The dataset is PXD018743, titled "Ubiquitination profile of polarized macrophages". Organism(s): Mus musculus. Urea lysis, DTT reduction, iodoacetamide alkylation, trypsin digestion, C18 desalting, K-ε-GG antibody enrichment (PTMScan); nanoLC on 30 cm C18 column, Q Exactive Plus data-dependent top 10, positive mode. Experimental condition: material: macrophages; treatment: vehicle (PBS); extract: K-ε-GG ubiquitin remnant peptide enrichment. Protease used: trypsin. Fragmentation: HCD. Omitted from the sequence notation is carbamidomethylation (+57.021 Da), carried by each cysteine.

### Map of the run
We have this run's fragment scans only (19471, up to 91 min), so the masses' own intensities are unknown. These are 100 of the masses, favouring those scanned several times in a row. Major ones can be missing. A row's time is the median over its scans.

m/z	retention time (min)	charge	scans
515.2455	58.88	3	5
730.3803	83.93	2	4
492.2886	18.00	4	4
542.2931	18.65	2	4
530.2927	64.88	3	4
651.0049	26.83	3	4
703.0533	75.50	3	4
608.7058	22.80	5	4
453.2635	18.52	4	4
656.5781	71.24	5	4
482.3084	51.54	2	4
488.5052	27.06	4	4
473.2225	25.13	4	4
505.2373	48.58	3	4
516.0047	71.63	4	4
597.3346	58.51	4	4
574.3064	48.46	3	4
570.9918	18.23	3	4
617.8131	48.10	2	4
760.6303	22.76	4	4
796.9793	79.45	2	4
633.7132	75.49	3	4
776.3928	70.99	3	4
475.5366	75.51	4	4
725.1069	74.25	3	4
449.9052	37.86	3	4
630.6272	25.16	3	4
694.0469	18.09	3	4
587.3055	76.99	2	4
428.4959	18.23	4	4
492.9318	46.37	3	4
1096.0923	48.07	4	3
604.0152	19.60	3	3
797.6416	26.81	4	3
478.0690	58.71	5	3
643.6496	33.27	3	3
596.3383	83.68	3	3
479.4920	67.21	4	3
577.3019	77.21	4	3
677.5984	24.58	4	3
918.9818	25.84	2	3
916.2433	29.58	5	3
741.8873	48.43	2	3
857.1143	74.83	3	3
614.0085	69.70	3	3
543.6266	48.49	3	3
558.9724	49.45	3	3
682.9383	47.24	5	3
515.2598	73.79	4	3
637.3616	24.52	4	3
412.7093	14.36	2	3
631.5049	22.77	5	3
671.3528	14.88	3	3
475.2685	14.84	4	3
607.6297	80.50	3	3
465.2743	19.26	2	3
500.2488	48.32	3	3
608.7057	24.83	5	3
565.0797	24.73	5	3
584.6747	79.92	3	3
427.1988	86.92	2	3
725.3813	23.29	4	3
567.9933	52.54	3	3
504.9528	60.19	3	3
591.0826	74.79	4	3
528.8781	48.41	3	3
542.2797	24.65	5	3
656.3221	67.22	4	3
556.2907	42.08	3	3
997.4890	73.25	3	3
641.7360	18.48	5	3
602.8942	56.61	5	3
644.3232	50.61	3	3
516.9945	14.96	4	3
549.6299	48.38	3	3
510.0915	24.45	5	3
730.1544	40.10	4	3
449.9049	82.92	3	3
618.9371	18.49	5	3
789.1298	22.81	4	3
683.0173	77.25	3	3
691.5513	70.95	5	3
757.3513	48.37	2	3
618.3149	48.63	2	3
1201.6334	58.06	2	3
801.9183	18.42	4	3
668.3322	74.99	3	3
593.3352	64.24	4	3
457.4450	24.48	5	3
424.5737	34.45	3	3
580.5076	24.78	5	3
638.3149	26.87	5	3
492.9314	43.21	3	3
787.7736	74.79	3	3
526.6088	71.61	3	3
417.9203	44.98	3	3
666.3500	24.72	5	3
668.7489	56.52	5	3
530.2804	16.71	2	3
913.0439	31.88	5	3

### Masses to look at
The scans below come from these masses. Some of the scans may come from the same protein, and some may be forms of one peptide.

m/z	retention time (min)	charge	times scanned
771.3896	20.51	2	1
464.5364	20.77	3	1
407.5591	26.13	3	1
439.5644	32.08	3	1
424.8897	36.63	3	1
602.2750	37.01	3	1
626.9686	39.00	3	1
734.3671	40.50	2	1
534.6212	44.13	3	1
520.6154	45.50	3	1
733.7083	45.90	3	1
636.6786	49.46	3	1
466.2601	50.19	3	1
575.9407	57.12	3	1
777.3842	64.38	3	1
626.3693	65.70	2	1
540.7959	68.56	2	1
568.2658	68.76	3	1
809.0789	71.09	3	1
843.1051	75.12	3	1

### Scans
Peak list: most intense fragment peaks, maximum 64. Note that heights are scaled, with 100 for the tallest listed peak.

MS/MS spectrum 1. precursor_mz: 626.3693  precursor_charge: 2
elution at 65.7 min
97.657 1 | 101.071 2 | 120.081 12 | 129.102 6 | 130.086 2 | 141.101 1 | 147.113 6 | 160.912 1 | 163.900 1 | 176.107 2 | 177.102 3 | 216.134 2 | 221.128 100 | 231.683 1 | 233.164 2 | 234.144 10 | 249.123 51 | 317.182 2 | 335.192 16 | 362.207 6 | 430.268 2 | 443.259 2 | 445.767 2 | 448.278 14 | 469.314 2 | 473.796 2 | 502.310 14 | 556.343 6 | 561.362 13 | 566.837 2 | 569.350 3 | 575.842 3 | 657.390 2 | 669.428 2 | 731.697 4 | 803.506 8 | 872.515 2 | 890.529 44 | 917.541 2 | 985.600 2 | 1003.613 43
ID: TFLSK(+114.04)ILTSK
P(correct): 99%
Source protein: C-Maf-inducing protein (Cmip, Q9D486)
Marked peaks: 120.081 [Imm-F], 129.102 [y1-H2O], 130.086 [y1-NH3], 147.113 [y1], 216.134 [y2-H2O], 221.128 [a2], 234.144 [y2], 249.123 [b2], 317.182 [y3-H2O], 335.192 [y3], 362.207 [b3], 430.268 [y4-H2O], 443.259 [internal LSK(+114.04)], 445.767 [y7 2+], 448.278 [y4], 469.314 [internal K(+114.04)IL], 502.310 [y8 2+], 556.343 [internal LSK(+114.04)I], 561.362 [y5], 566.837 [y9-H2O 2+], 575.842 [y9 2+], 803.506 [y6], 872.515 [y7-H2O], 890.529 [y7], 917.541 [b7], 985.600 [y8-H2O], 1003.613 [y8]

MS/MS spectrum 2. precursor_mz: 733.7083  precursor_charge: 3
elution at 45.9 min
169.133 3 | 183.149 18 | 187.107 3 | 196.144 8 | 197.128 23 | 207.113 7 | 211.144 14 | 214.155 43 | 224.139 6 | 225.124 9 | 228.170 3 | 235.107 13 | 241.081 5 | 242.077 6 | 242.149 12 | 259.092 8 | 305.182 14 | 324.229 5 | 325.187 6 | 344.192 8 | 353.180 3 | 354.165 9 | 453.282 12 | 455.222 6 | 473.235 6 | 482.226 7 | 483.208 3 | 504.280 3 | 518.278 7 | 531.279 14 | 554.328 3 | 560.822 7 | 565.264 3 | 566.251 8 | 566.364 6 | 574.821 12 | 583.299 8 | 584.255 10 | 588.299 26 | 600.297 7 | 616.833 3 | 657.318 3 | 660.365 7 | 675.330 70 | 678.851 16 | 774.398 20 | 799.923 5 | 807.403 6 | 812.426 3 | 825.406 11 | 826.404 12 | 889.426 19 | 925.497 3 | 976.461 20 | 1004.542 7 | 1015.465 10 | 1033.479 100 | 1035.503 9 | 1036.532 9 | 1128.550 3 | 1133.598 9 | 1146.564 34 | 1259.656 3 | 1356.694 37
ID: QIEETK(+114.04)PLLGSDVSGPEGTK
P(correct): 99%
Source protein: C-Maf-inducing protein (Cmip, Q9D486)
Marked peaks: 183.149 [internal PL-CO], 187.107 [internal VS], 211.144 [internal PL], 214.155 [a2], 224.139 [b2-H2O], 225.124 [b2-NH3], 241.081 [internal EE-H2O], 242.149 [b2], 259.092 [internal EE], 305.182 [y3], 324.229 [internal PLL], 344.192 [internal TK(+114.04)], 353.180 [b3-H2O], 354.165 [b3-NH3], 453.282 [internal K(+114.04)PL], 455.222 [internal ETK(+114.04)-H2O], 473.235 [internal ETK(+114.04)], 482.226 [b4-H2O], 483.208 [b4-NH3], 518.278 [b8-H2O 2+], 531.279 [y5], 554.328 [internal TK(+114.04)PL], 566.364 [internal K(+114.04)PLL], 574.821 [b9-H2O 2+], 584.255 [b5-NH3], 588.299 [y6], 657.318 [y7-H2O], 675.330 [y7], 678.851 [y14 2+], 774.398 [y8], 799.923 [y15 2+], 825.406 [b6-H2O], 889.426 [y9], 976.461 [y10], 1015.465 [y11-H2O], 1033.479 [y11], 1036.532 [b8-NH3], 1128.550 [y12-H2O], 1146.564 [y12], 1259.656 [y13], 1356.694 [y14]

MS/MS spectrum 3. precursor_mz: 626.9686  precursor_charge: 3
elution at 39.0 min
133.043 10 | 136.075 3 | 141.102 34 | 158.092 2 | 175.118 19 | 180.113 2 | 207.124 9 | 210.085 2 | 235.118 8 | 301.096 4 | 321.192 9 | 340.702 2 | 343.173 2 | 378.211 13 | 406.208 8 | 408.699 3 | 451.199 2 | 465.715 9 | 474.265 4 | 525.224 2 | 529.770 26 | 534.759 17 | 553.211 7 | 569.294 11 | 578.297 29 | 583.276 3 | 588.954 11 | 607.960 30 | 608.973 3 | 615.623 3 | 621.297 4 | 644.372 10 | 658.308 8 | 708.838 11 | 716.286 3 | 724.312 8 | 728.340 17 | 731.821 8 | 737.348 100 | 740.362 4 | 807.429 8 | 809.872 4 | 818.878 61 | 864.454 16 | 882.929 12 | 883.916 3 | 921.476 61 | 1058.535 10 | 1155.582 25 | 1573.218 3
ID: K(+114.04)YGTCPHGGYGLGLER
P(correct): 99%
Source protein: Asparagine--tRNA ligase, cytoplasmic (Nars1, Q8BP47)
Marked peaks: 133.043 [Imm-C(cam)], 136.075 [Imm-Y], 158.092 [y1-NH3], 175.118 [y1], 207.124 [internal PH-CO], 235.118 [internal PH], 378.211 [a2], 406.208 [b2], 474.265 [y4], 529.770 [y10 2+], 569.294 [y11-H2O 2+], 578.297 [y11 2+], 621.297 [precursor-NH3 3+], 644.372 [y6], 658.308 [y12 2+], 708.838 [y13 2+], 724.312 [b5], 728.340 [y14-H2O 2+], 731.821 [b13 2+], 737.348 [y14 2+], 807.429 [y7], 809.872 [y15-H2O 2+], 818.878 [y15 2+], 864.454 [y8], 921.476 [y9], 1058.535 [y10], 1155.582 [y11]

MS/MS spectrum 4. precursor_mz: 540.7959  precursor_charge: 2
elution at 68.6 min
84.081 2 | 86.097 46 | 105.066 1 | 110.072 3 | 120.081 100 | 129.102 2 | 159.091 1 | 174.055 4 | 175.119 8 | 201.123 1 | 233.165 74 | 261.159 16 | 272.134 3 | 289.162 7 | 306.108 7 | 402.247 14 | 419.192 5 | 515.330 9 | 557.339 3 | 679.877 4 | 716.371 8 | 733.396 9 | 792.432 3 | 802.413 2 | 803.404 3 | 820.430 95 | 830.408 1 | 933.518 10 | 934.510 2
ID: FLSW(+31.99)ILNR
P(correct): 90%
Source protein: Asparagine--tRNA ligase, cytoplasmic (Nars1, Q8BP47)
Marked peaks: 86.097 [Imm-L/I], 120.081 [Imm-F], 159.091 [Imm-W], 175.119 [y1], 201.123 [internal LS], 233.165 [a2], 261.159 [b2], 272.134 [y2-NH3], 289.162 [y2], 306.108 [internal SW(+31.99)], 402.247 [y3], 419.192 [internal LSW(+31.99)], 515.330 [y4], 716.371 [y5-NH3], 733.396 [y5], 792.432 [b6], 802.413 [y6-H2O], 803.404 [y6-NH3], 820.430 [y6], 933.518 [y7]

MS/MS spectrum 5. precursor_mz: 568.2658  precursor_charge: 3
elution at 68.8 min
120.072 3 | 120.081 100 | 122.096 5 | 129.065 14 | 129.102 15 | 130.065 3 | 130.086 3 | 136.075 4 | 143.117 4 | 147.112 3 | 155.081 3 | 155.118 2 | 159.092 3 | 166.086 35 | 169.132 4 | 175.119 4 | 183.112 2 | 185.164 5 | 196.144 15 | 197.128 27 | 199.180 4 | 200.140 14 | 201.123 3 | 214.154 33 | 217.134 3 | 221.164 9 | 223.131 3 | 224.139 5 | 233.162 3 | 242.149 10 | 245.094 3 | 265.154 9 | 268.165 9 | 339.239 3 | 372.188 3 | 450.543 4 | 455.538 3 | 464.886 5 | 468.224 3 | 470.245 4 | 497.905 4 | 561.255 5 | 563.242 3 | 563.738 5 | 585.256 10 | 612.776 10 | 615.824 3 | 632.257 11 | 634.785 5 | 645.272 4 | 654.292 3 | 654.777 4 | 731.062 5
ID: no peptide assigned

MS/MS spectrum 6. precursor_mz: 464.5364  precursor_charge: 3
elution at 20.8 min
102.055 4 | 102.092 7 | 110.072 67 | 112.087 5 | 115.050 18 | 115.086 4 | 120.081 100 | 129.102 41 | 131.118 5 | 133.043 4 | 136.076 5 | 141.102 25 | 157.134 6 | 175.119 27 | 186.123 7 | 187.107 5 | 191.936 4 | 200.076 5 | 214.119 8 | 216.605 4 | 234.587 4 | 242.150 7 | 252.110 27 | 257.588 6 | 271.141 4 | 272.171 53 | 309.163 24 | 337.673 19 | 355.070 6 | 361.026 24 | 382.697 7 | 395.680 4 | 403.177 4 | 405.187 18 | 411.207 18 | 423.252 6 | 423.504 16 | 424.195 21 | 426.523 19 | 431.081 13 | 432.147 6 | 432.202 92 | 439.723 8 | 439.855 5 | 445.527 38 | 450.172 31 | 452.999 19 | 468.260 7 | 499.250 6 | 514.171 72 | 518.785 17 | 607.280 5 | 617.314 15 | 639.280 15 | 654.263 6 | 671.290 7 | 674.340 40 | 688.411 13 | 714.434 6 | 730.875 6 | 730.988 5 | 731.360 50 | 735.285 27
ID: HNM(+15.99)DFGK(+114.04)CPR
P(correct): 99%
Source protein: C-Maf-inducing protein (Cmip, Q9D486)
Marked peaks: 110.072 [Imm-H], 112.087 [Imm-R-NH3], 120.081 [Imm-F], 133.043 [Imm-C(cam)], 175.119 [y1], 200.076 [b3 2+], 216.605 [y3 2+], 252.110 [b2], 257.588 [b4 2+], 272.171 [y2], 337.673 [y4 2+], 403.177 [internal K(+114.04)C], 432.202 [y3], 439.723 [y6 2+], 450.172 [b4-CH4SO], 514.171 [b4], 654.263 [b6-CH4SO], 674.340 [y4], 731.360 [y5]

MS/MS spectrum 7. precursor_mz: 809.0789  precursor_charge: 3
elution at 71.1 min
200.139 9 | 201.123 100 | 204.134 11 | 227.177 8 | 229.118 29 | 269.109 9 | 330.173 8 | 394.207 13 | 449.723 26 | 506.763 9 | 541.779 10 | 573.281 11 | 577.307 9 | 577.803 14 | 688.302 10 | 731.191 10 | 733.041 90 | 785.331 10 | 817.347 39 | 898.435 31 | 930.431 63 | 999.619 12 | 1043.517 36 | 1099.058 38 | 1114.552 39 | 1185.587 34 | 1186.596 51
ID: DLPSQK(+114.04)SQQIAALIEDHMTGK via the M+1 peak
P(correct): 90%
Source protein: Ankyrin repeat and SAM domain-containing protein 1A (Anks1a, P59672)
Marked peaks: 201.123 [a2], 204.134 [y2], 227.177 [internal LI], 229.118 [b2], 330.173 [internal K(+114.04)S], 573.281 [y5], 688.302 [y6], 817.347 [y7], 930.431 [y8], 1043.517 [y9], 1114.552 [y10], 1185.587 [y11], 1186.596 [y11 iso1]

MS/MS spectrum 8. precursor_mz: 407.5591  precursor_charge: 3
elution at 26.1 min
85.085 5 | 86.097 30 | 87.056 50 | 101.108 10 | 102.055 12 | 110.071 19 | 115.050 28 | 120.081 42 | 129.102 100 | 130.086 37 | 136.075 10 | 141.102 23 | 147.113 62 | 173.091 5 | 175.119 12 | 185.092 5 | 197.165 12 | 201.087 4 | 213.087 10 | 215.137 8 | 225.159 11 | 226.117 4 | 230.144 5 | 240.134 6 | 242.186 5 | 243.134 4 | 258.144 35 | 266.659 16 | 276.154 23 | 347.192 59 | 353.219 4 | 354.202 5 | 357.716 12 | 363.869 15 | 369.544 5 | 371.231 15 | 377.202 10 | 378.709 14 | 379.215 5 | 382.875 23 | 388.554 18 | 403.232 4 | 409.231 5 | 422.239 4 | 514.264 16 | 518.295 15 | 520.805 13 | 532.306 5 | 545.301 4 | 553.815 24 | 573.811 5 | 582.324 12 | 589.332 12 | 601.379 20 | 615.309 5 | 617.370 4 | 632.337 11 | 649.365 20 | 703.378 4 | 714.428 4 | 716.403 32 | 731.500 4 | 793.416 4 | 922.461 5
ID: KLEFNK(+114.04)AEK
P(correct): 99%
Source protein: Intermediate conductance calcium-activated potassium channel protein 4 (Kcnn4, O89109)
Marked peaks: 86.097 [Imm-L/I], 87.056 [Imm-N], 101.108 [a1], 102.055 [Imm-E], 120.081 [Imm-F], 129.102 [y1-H2O], 130.086 [y1-NH3], 147.113 [y1], 225.159 [b2-NH3], 242.186 [b2], 258.144 [y2-H2O], 276.154 [y2], 347.192 [y3], 353.219 [b3-H2O], 354.202 [b3-NH3], 371.231 [b3], 518.295 [b4], 589.332 [y4], 615.309 [b5-NH3], 632.337 [b5], 703.378 [y5]

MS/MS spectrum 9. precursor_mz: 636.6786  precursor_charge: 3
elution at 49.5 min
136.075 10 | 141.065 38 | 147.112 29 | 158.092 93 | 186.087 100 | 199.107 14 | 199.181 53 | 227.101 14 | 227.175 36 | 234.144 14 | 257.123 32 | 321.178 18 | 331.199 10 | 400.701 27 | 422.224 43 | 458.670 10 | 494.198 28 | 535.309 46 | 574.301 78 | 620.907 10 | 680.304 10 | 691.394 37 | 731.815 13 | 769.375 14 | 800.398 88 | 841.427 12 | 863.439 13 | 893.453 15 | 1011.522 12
ID: IIIK(+114.04)NDPSLPEPACVK
P(correct): 90%
Source protein: Asparagine--tRNA ligase, cytoplasmic (Nars1, Q8BP47)
Marked peaks: 147.112 [y1], 199.181 [a2], 227.175 [b2], 400.701 [y7 2+], 574.301 [y5], 800.398 [y7], 841.427 [y14 2+]

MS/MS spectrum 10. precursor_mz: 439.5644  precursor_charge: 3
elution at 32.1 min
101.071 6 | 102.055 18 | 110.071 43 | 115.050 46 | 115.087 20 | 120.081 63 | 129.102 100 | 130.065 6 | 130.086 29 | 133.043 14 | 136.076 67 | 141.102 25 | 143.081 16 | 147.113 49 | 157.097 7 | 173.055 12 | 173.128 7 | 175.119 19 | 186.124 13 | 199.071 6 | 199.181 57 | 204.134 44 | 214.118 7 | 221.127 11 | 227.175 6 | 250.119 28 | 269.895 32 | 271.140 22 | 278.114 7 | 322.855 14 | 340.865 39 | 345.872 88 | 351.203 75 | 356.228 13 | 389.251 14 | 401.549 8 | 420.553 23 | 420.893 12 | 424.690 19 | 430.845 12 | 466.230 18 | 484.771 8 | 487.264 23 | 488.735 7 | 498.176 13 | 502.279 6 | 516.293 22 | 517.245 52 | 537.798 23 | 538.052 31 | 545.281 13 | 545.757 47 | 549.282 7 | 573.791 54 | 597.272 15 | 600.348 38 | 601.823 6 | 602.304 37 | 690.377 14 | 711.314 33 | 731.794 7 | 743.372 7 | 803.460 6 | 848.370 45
ID: ILK(+114.04)HNMDFGK
P(correct): 99%
Source protein: C-Maf-inducing protein (Cmip, Q9D486)
Marked peaks: 110.071 [Imm-H], 120.081 [Imm-F], 129.102 [y1-H2O], 130.086 [y1-NH3], 147.113 [y1], 186.124 [y2-H2O], 199.181 [a2], 204.134 [y2], 227.175 [b2], 351.203 [y3], 424.690 [y7 2+], 466.230 [y4], 498.176 [internal HNMD], 545.757 [y8 2+], 597.272 [y5], 602.304 [y9 2+], 711.314 [y6], 848.370 [y7]

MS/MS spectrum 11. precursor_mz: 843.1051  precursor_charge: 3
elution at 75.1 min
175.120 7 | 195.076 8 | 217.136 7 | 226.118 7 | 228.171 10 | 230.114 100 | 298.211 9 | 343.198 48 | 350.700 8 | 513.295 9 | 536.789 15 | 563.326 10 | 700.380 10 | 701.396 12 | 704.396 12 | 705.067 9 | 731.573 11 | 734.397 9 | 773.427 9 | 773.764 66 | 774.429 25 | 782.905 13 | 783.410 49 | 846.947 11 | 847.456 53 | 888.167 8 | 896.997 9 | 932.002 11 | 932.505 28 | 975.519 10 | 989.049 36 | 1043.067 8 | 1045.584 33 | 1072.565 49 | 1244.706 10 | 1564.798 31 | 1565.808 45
ID: unidentified

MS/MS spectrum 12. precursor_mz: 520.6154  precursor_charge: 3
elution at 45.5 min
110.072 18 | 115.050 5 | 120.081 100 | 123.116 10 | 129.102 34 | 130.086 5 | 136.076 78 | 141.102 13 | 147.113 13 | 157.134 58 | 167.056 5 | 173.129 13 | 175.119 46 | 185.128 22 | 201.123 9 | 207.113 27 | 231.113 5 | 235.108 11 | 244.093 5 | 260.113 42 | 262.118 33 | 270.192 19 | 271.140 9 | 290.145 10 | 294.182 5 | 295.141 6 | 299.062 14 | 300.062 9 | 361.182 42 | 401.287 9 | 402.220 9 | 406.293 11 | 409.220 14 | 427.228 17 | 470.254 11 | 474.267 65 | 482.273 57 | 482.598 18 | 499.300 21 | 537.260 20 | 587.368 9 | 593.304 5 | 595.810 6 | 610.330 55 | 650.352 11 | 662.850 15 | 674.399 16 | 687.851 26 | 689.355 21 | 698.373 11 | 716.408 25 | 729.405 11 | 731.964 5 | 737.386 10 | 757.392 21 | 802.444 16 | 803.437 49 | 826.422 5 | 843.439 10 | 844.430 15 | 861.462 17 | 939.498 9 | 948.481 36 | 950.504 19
ID: RLPDQFSK(+114.04)LADR
P(correct): 99%
Source protein: a variant or close relative of Rap guanine nucleotide exchange factor 2 (Rapgef2, Q8CHG7)
Marked peaks: 120.081 [Imm-F], 157.134 [internal LA-CO], 175.119 [y1], 185.128 [internal LA], 207.113 [internal FS-CO], 235.108 [internal FS], 244.093 [internal DQ], 270.192 [b2], 290.145 [y2], 361.182 [y3], 402.220 [y6 2+], 474.267 [y4], 482.273 [b4], 593.304 [b5-NH3], 610.330 [b5], 716.408 [y5], 729.405 [a6], 757.392 [b6], 803.437 [y6], 826.422 [b7-H2O], 844.430 [b7], 950.504 [y7]

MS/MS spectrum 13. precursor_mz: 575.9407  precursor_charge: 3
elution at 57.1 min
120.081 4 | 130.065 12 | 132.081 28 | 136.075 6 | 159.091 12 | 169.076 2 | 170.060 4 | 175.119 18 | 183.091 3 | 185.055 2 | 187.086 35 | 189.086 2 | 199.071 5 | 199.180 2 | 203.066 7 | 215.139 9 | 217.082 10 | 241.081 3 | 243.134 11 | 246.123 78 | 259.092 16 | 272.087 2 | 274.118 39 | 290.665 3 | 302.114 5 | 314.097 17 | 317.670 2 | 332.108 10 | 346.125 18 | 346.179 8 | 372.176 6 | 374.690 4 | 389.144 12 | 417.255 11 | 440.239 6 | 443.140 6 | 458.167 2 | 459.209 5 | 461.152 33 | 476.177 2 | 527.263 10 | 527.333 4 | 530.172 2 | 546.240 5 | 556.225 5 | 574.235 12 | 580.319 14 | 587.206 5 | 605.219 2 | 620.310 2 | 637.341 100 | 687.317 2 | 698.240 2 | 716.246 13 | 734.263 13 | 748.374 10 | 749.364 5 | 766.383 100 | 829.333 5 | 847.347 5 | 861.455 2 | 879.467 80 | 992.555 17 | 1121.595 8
ID: SWDSEEILEGYK(+114.04)R
P(correct): 99%
Source protein: Asparagine--tRNA ligase, cytoplasmic (Nars1, Q8BP47)
Marked peaks: 136.075 [Imm-Y], 159.091 [Imm-W], 175.119 [y1], 185.055 [internal DS-H2O], 189.086 [internal SE-CO], 199.071 [internal SE-H2O], 203.066 [internal DS], 215.139 [internal EI-CO], 217.082 [internal SE], 241.081 [internal EE-H2O], 243.134 [internal EI], 246.123 [a2], 259.092 [internal EE], 274.118 [b2], 290.665 [y3 2+], 302.114 [internal WD], 314.097 [internal DSE-H2O], 332.108 [internal DSE], 346.125 [internal SEE], 372.176 [internal EEI], 374.690 [y5-H2O 2+], 389.144 [b3], 417.255 [y2], 440.239 [y6 2+], 458.167 [b4-H2O], 459.209 [internal SEEI], 461.152 [internal DSEE], 476.177 [b4], 580.319 [y3], 587.206 [b5-H2O], 605.219 [b5], 620.310 [y4-NH3], 637.341 [y4], 716.246 [b6-H2O], 734.263 [b6], 748.374 [y5-H2O], 749.364 [y5-NH3], 766.383 [y5], 829.333 [b7-H2O], 847.347 [b7], 861.455 [y6-H2O], 879.467 [y6], 992.555 [y7], 1121.595 [y8]

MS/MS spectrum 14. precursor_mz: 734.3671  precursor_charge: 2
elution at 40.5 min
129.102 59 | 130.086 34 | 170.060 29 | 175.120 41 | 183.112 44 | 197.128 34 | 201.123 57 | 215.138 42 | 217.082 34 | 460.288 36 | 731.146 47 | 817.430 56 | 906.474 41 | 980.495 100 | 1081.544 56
ID: LSADTYEDLK(+114.04)AK
P(correct): 85%
Source protein: C-Maf-inducing protein (Cmip, Q9D486)
Marked peaks: 129.102 [y1-H2O], 130.086 [y1-NH3], 183.112 [b2-H2O], 201.123 [b2], 217.082 [internal DT], 460.288 [y3], 817.430 [y6], 980.495 [y7], 1081.544 [y8]

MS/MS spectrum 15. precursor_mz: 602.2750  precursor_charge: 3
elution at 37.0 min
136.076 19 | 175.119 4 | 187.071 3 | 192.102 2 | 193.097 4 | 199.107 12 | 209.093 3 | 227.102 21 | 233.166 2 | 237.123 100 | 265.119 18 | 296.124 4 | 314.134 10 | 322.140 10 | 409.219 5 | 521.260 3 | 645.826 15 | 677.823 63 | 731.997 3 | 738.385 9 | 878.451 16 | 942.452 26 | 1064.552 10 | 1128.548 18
ID: TYGEPESVGM(+15.99)SK(+114.04)SFR
P(correct): 99%
Source protein: Emerin (Emd, O08579)
Marked peaks: 136.076 [Imm-Y], 175.119 [y1], 187.071 [internal GE], 199.107 [internal EP-CO], 209.093 [internal EP-H2O], 227.102 [internal EP], 237.123 [a2], 265.119 [b2], 296.124 [internal PES-H2O], 314.134 [internal PES], 322.140 [b3], 409.219 [y3], 521.260 [y8 2+], 645.826 [y11-CH4SO 2+], 677.823 [y11 2+], 738.385 [y5], 878.451 [y7-CH4SO], 942.452 [y7], 1064.552 [y9-CH4SO], 1128.548 [y9]

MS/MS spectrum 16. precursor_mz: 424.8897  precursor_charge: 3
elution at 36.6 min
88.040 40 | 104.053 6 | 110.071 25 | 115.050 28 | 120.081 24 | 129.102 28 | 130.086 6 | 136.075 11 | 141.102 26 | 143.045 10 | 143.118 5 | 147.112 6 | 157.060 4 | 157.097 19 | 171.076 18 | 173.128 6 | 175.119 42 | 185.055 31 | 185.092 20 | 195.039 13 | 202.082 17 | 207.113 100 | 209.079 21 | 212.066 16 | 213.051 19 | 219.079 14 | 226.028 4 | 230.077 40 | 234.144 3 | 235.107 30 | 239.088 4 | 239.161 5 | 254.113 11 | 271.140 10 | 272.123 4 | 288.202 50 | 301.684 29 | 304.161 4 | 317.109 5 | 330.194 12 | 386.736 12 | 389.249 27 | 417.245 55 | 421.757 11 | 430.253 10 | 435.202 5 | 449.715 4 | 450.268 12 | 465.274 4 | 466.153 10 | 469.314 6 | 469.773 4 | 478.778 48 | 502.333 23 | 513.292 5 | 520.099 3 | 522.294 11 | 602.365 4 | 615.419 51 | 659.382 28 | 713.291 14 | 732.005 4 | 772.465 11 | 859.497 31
ID: DNSPSLK(+114.04)EIR
P(correct): 99%
Source protein: C-Maf-inducing protein (Cmip, Q9D486)
Marked peaks: 88.040 [a1], 175.119 [y1], 202.082 [a2], 212.066 [b2-H2O], 213.051 [b2-NH3], 230.077 [b2], 254.113 [internal SPS-H2O], 272.123 [internal SPS], 288.202 [y2], 317.109 [b3], 330.194 [y4 2+], 386.736 [y5 2+], 417.245 [y3], 430.253 [y6 2+], 469.773 [y7-H2O 2+], 478.778 [y7 2+], 513.292 [y8-H2O 2+], 522.294 [y8 2+], 659.382 [y4], 772.465 [y5], 859.497 [y6]

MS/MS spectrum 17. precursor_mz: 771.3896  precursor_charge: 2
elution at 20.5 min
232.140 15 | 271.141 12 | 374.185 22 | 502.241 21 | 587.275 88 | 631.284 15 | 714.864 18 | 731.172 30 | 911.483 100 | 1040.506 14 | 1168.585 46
ID: MK(+114.04)QEPVKPEEGR
P(correct): 90%
Source protein: Transforming protein RhoA (Rhoa, Q9QUI0)
Marked peaks: 232.140 [y2], 374.185 [b2], 502.241 [b3], 587.275 [y5], 631.284 [b4], 911.483 [y8], 1168.585 [y10]

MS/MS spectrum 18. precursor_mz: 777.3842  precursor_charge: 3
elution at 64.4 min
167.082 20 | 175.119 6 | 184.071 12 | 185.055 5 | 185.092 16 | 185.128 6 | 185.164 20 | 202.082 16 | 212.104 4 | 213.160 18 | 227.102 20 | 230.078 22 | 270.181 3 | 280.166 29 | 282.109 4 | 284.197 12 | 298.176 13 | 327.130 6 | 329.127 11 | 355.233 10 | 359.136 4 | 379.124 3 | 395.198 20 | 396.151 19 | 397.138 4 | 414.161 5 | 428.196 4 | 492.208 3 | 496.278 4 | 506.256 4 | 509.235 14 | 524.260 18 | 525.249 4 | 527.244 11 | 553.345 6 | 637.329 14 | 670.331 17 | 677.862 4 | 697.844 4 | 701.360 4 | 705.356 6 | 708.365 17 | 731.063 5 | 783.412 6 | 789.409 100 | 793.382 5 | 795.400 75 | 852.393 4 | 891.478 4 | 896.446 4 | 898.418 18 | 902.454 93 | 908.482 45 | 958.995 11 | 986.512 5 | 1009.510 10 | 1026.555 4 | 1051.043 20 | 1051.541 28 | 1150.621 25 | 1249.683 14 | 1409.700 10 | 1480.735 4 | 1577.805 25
ID: NDPSLPEPACVK(+114.04)ISALEGYR
P(correct): 99%
Source protein: Asparagine--tRNA ligase, cytoplasmic (Nars1, Q8BP47)
Marked peaks: 167.082 [internal PS-H2O], 175.119 [y1], 185.092 [internal PS], 185.128 [internal AL], 202.082 [a2], 227.102 [internal PE], 230.078 [b2], 280.166 [internal PSL-H2O], 298.176 [internal PSL], 327.130 [b3], 329.127 [internal PAC], 395.198 [y3], 396.151 [b4-H2O], 397.138 [b4-NH3], 414.161 [b4], 428.196 [internal PACV], 509.235 [b5-H2O], 527.244 [b5], 637.329 [y5], 670.331 [internal PACVK(+114.04)], 705.356 [y11 2+], 708.365 [y6], 783.412 [internal PACVK(+114.04)I], 789.409 [y13 2+], 795.400 [y7], 902.454 [y15 2+], 908.482 [y8], 958.995 [y16 2+], 1051.043 [y18 2+], 1051.541 [y18 2+ iso1], 1150.621 [y9], 1249.683 [y10], 1409.700 [y11], 1480.735 [y12], 1577.805 [y13]

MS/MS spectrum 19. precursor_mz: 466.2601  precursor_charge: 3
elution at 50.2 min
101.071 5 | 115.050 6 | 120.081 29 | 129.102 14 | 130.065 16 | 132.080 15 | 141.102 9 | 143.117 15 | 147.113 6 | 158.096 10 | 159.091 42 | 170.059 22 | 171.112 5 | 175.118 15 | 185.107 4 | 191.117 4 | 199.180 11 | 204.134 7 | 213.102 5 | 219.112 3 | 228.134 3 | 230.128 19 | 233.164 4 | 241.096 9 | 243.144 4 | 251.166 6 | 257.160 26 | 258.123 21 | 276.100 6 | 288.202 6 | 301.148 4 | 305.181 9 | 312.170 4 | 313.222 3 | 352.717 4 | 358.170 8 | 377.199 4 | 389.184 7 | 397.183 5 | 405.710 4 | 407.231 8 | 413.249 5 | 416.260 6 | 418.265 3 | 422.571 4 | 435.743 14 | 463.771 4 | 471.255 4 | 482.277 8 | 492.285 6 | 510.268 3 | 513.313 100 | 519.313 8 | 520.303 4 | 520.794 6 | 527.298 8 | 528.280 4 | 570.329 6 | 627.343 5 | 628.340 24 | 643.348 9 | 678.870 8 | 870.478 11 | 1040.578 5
ID: WAVGIK(+114.04)DPQIR
P(correct): 99%
Source protein: Lysine-specific demethylase 2A (Kdm2a, P59997)
Marked peaks: 101.071 [Imm-Q], 143.117 [internal AV-CO], 159.091 [Imm-W], 171.112 [internal AV], 175.118 [y1], 228.134 [internal AVG], 230.128 [a2], 257.160 [y4 2+], 258.123 [b2], 288.202 [y2], 358.170 [internal K(+114.04)D], 413.249 [internal GIK(+114.04)], 416.260 [y3], 435.743 [y6 2+], 471.255 [internal IK(+114.04)D], 492.285 [y7 2+], 513.313 [y4], 520.794 [y8 2+], 527.298 [b5], 528.280 [internal GIK(+114.04)D], 570.329 [y9 2+], 628.340 [y5], 870.478 [y6], 1040.578 [y8]

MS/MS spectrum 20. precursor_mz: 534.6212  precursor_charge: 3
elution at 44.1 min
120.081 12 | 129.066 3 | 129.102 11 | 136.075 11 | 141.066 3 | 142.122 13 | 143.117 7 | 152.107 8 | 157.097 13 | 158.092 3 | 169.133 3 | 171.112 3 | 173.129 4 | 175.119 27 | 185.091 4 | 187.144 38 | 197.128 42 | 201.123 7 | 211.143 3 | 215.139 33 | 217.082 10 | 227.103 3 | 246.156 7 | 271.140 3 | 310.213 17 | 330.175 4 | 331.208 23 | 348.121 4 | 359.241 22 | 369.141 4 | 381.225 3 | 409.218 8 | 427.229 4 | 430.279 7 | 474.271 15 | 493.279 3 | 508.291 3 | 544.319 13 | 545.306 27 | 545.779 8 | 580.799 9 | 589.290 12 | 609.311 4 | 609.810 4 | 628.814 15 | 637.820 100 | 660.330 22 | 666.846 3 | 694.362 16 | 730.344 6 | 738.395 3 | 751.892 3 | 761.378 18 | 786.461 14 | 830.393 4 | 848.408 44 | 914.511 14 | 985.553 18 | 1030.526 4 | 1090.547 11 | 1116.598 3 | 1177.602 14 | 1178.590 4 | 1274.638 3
ID: LTLPSK(+114.04)STDADLAR
P(correct): 99%
Source protein: C-Maf-inducing protein (Cmip, Q9D486)
Marked peaks: 157.097 [internal PS-CO], 158.092 [y1-NH3], 175.119 [y1], 185.091 [internal PS], 187.144 [a2], 197.128 [b2-H2O], 211.143 [internal LP], 215.139 [b2], 217.082 [internal TD], 246.156 [y2], 310.213 [b3-H2O], 330.175 [internal SK(+114.04)], 359.241 [y3], 409.218 [internal PSK(+114.04)-H2O], 427.229 [internal PSK(+114.04)], 474.271 [y4], 545.306 [y5], 545.779 [y9 2+], 589.290 [y10 2+], 628.814 [y11-H2O 2+], 637.820 [y11 2+], 660.330 [y6], 694.362 [y12 2+], 761.378 [y7], 830.393 [y8-H2O], 848.408 [y8], 1090.547 [y9], 1274.638 [y11]

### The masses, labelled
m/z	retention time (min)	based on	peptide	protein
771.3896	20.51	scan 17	MK(+114.04)QEPVKPEEGR	Rhoa
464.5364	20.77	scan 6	HNM(+15.99)DFGK(+114.04)CPR	Cmip
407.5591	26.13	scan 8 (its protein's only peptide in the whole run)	KLEFNK(+114.04)AEK	Kcnn4 (rests on one peptide)
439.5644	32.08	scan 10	ILK(+114.04)HNMDFGK	Cmip
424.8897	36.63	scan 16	DNSPSLK(+114.04)EIR	Cmip
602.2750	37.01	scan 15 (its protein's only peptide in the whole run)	TYGEPESVGM(+15.99)SK(+114.04)SFR	Emd (rests on one peptide)
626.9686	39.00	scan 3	K(+114.04)YGTCPHGGYGLGLER	Nars1
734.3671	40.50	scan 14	LSADTYEDLK(+114.04)AK	Cmip
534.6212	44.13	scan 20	LTLPSK(+114.04)STDADLAR	Cmip
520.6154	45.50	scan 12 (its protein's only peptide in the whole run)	RLPDQFSK(+114.04)LADR	a variant or close relative of Rapgef2 (rests on one peptide)
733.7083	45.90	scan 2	QIEETK(+114.04)PLLGSDVSGPEGTK	Cmip
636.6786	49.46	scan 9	IIIK(+114.04)NDPSLPEPACVK	Nars1
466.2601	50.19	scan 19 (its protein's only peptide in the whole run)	WAVGIK(+114.04)DPQIR	Kdm2a (rests on one peptide)
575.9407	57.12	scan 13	SWDSEEILEGYK(+114.04)R	Nars1
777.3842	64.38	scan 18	NDPSLPEPACVK(+114.04)ISALEGYR	Nars1
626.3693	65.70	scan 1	TFLSK(+114.04)ILTSK	Cmip
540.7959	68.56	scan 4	FLSW(+31.99)ILNR	Nars1
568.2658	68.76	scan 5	unknown	-
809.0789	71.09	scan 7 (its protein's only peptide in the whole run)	DLPSQK(+114.04)SQQIAALIEDHMTGK via the M+1 peak	Anks1a (rests on one peptide)
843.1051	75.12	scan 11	unknown	-

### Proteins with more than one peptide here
- Scans 1, 2, 6, 10, 14, 16 and 20: 7 peptides of C-Maf-inducing protein (Cmip, Q9D486). These scans cover residues 14-33, 70-79, 270-282, 347-356, 641-654 and 747-758 of its 773 residues.
- Scans 3, 4, 9, 13 and 18: 5 peptides of Asparagine--tRNA ligase, cytoplasmic (Nars1, Q8BP47). These scans cover residues 112-135, 490-502 and 518-541 of its 559 residues.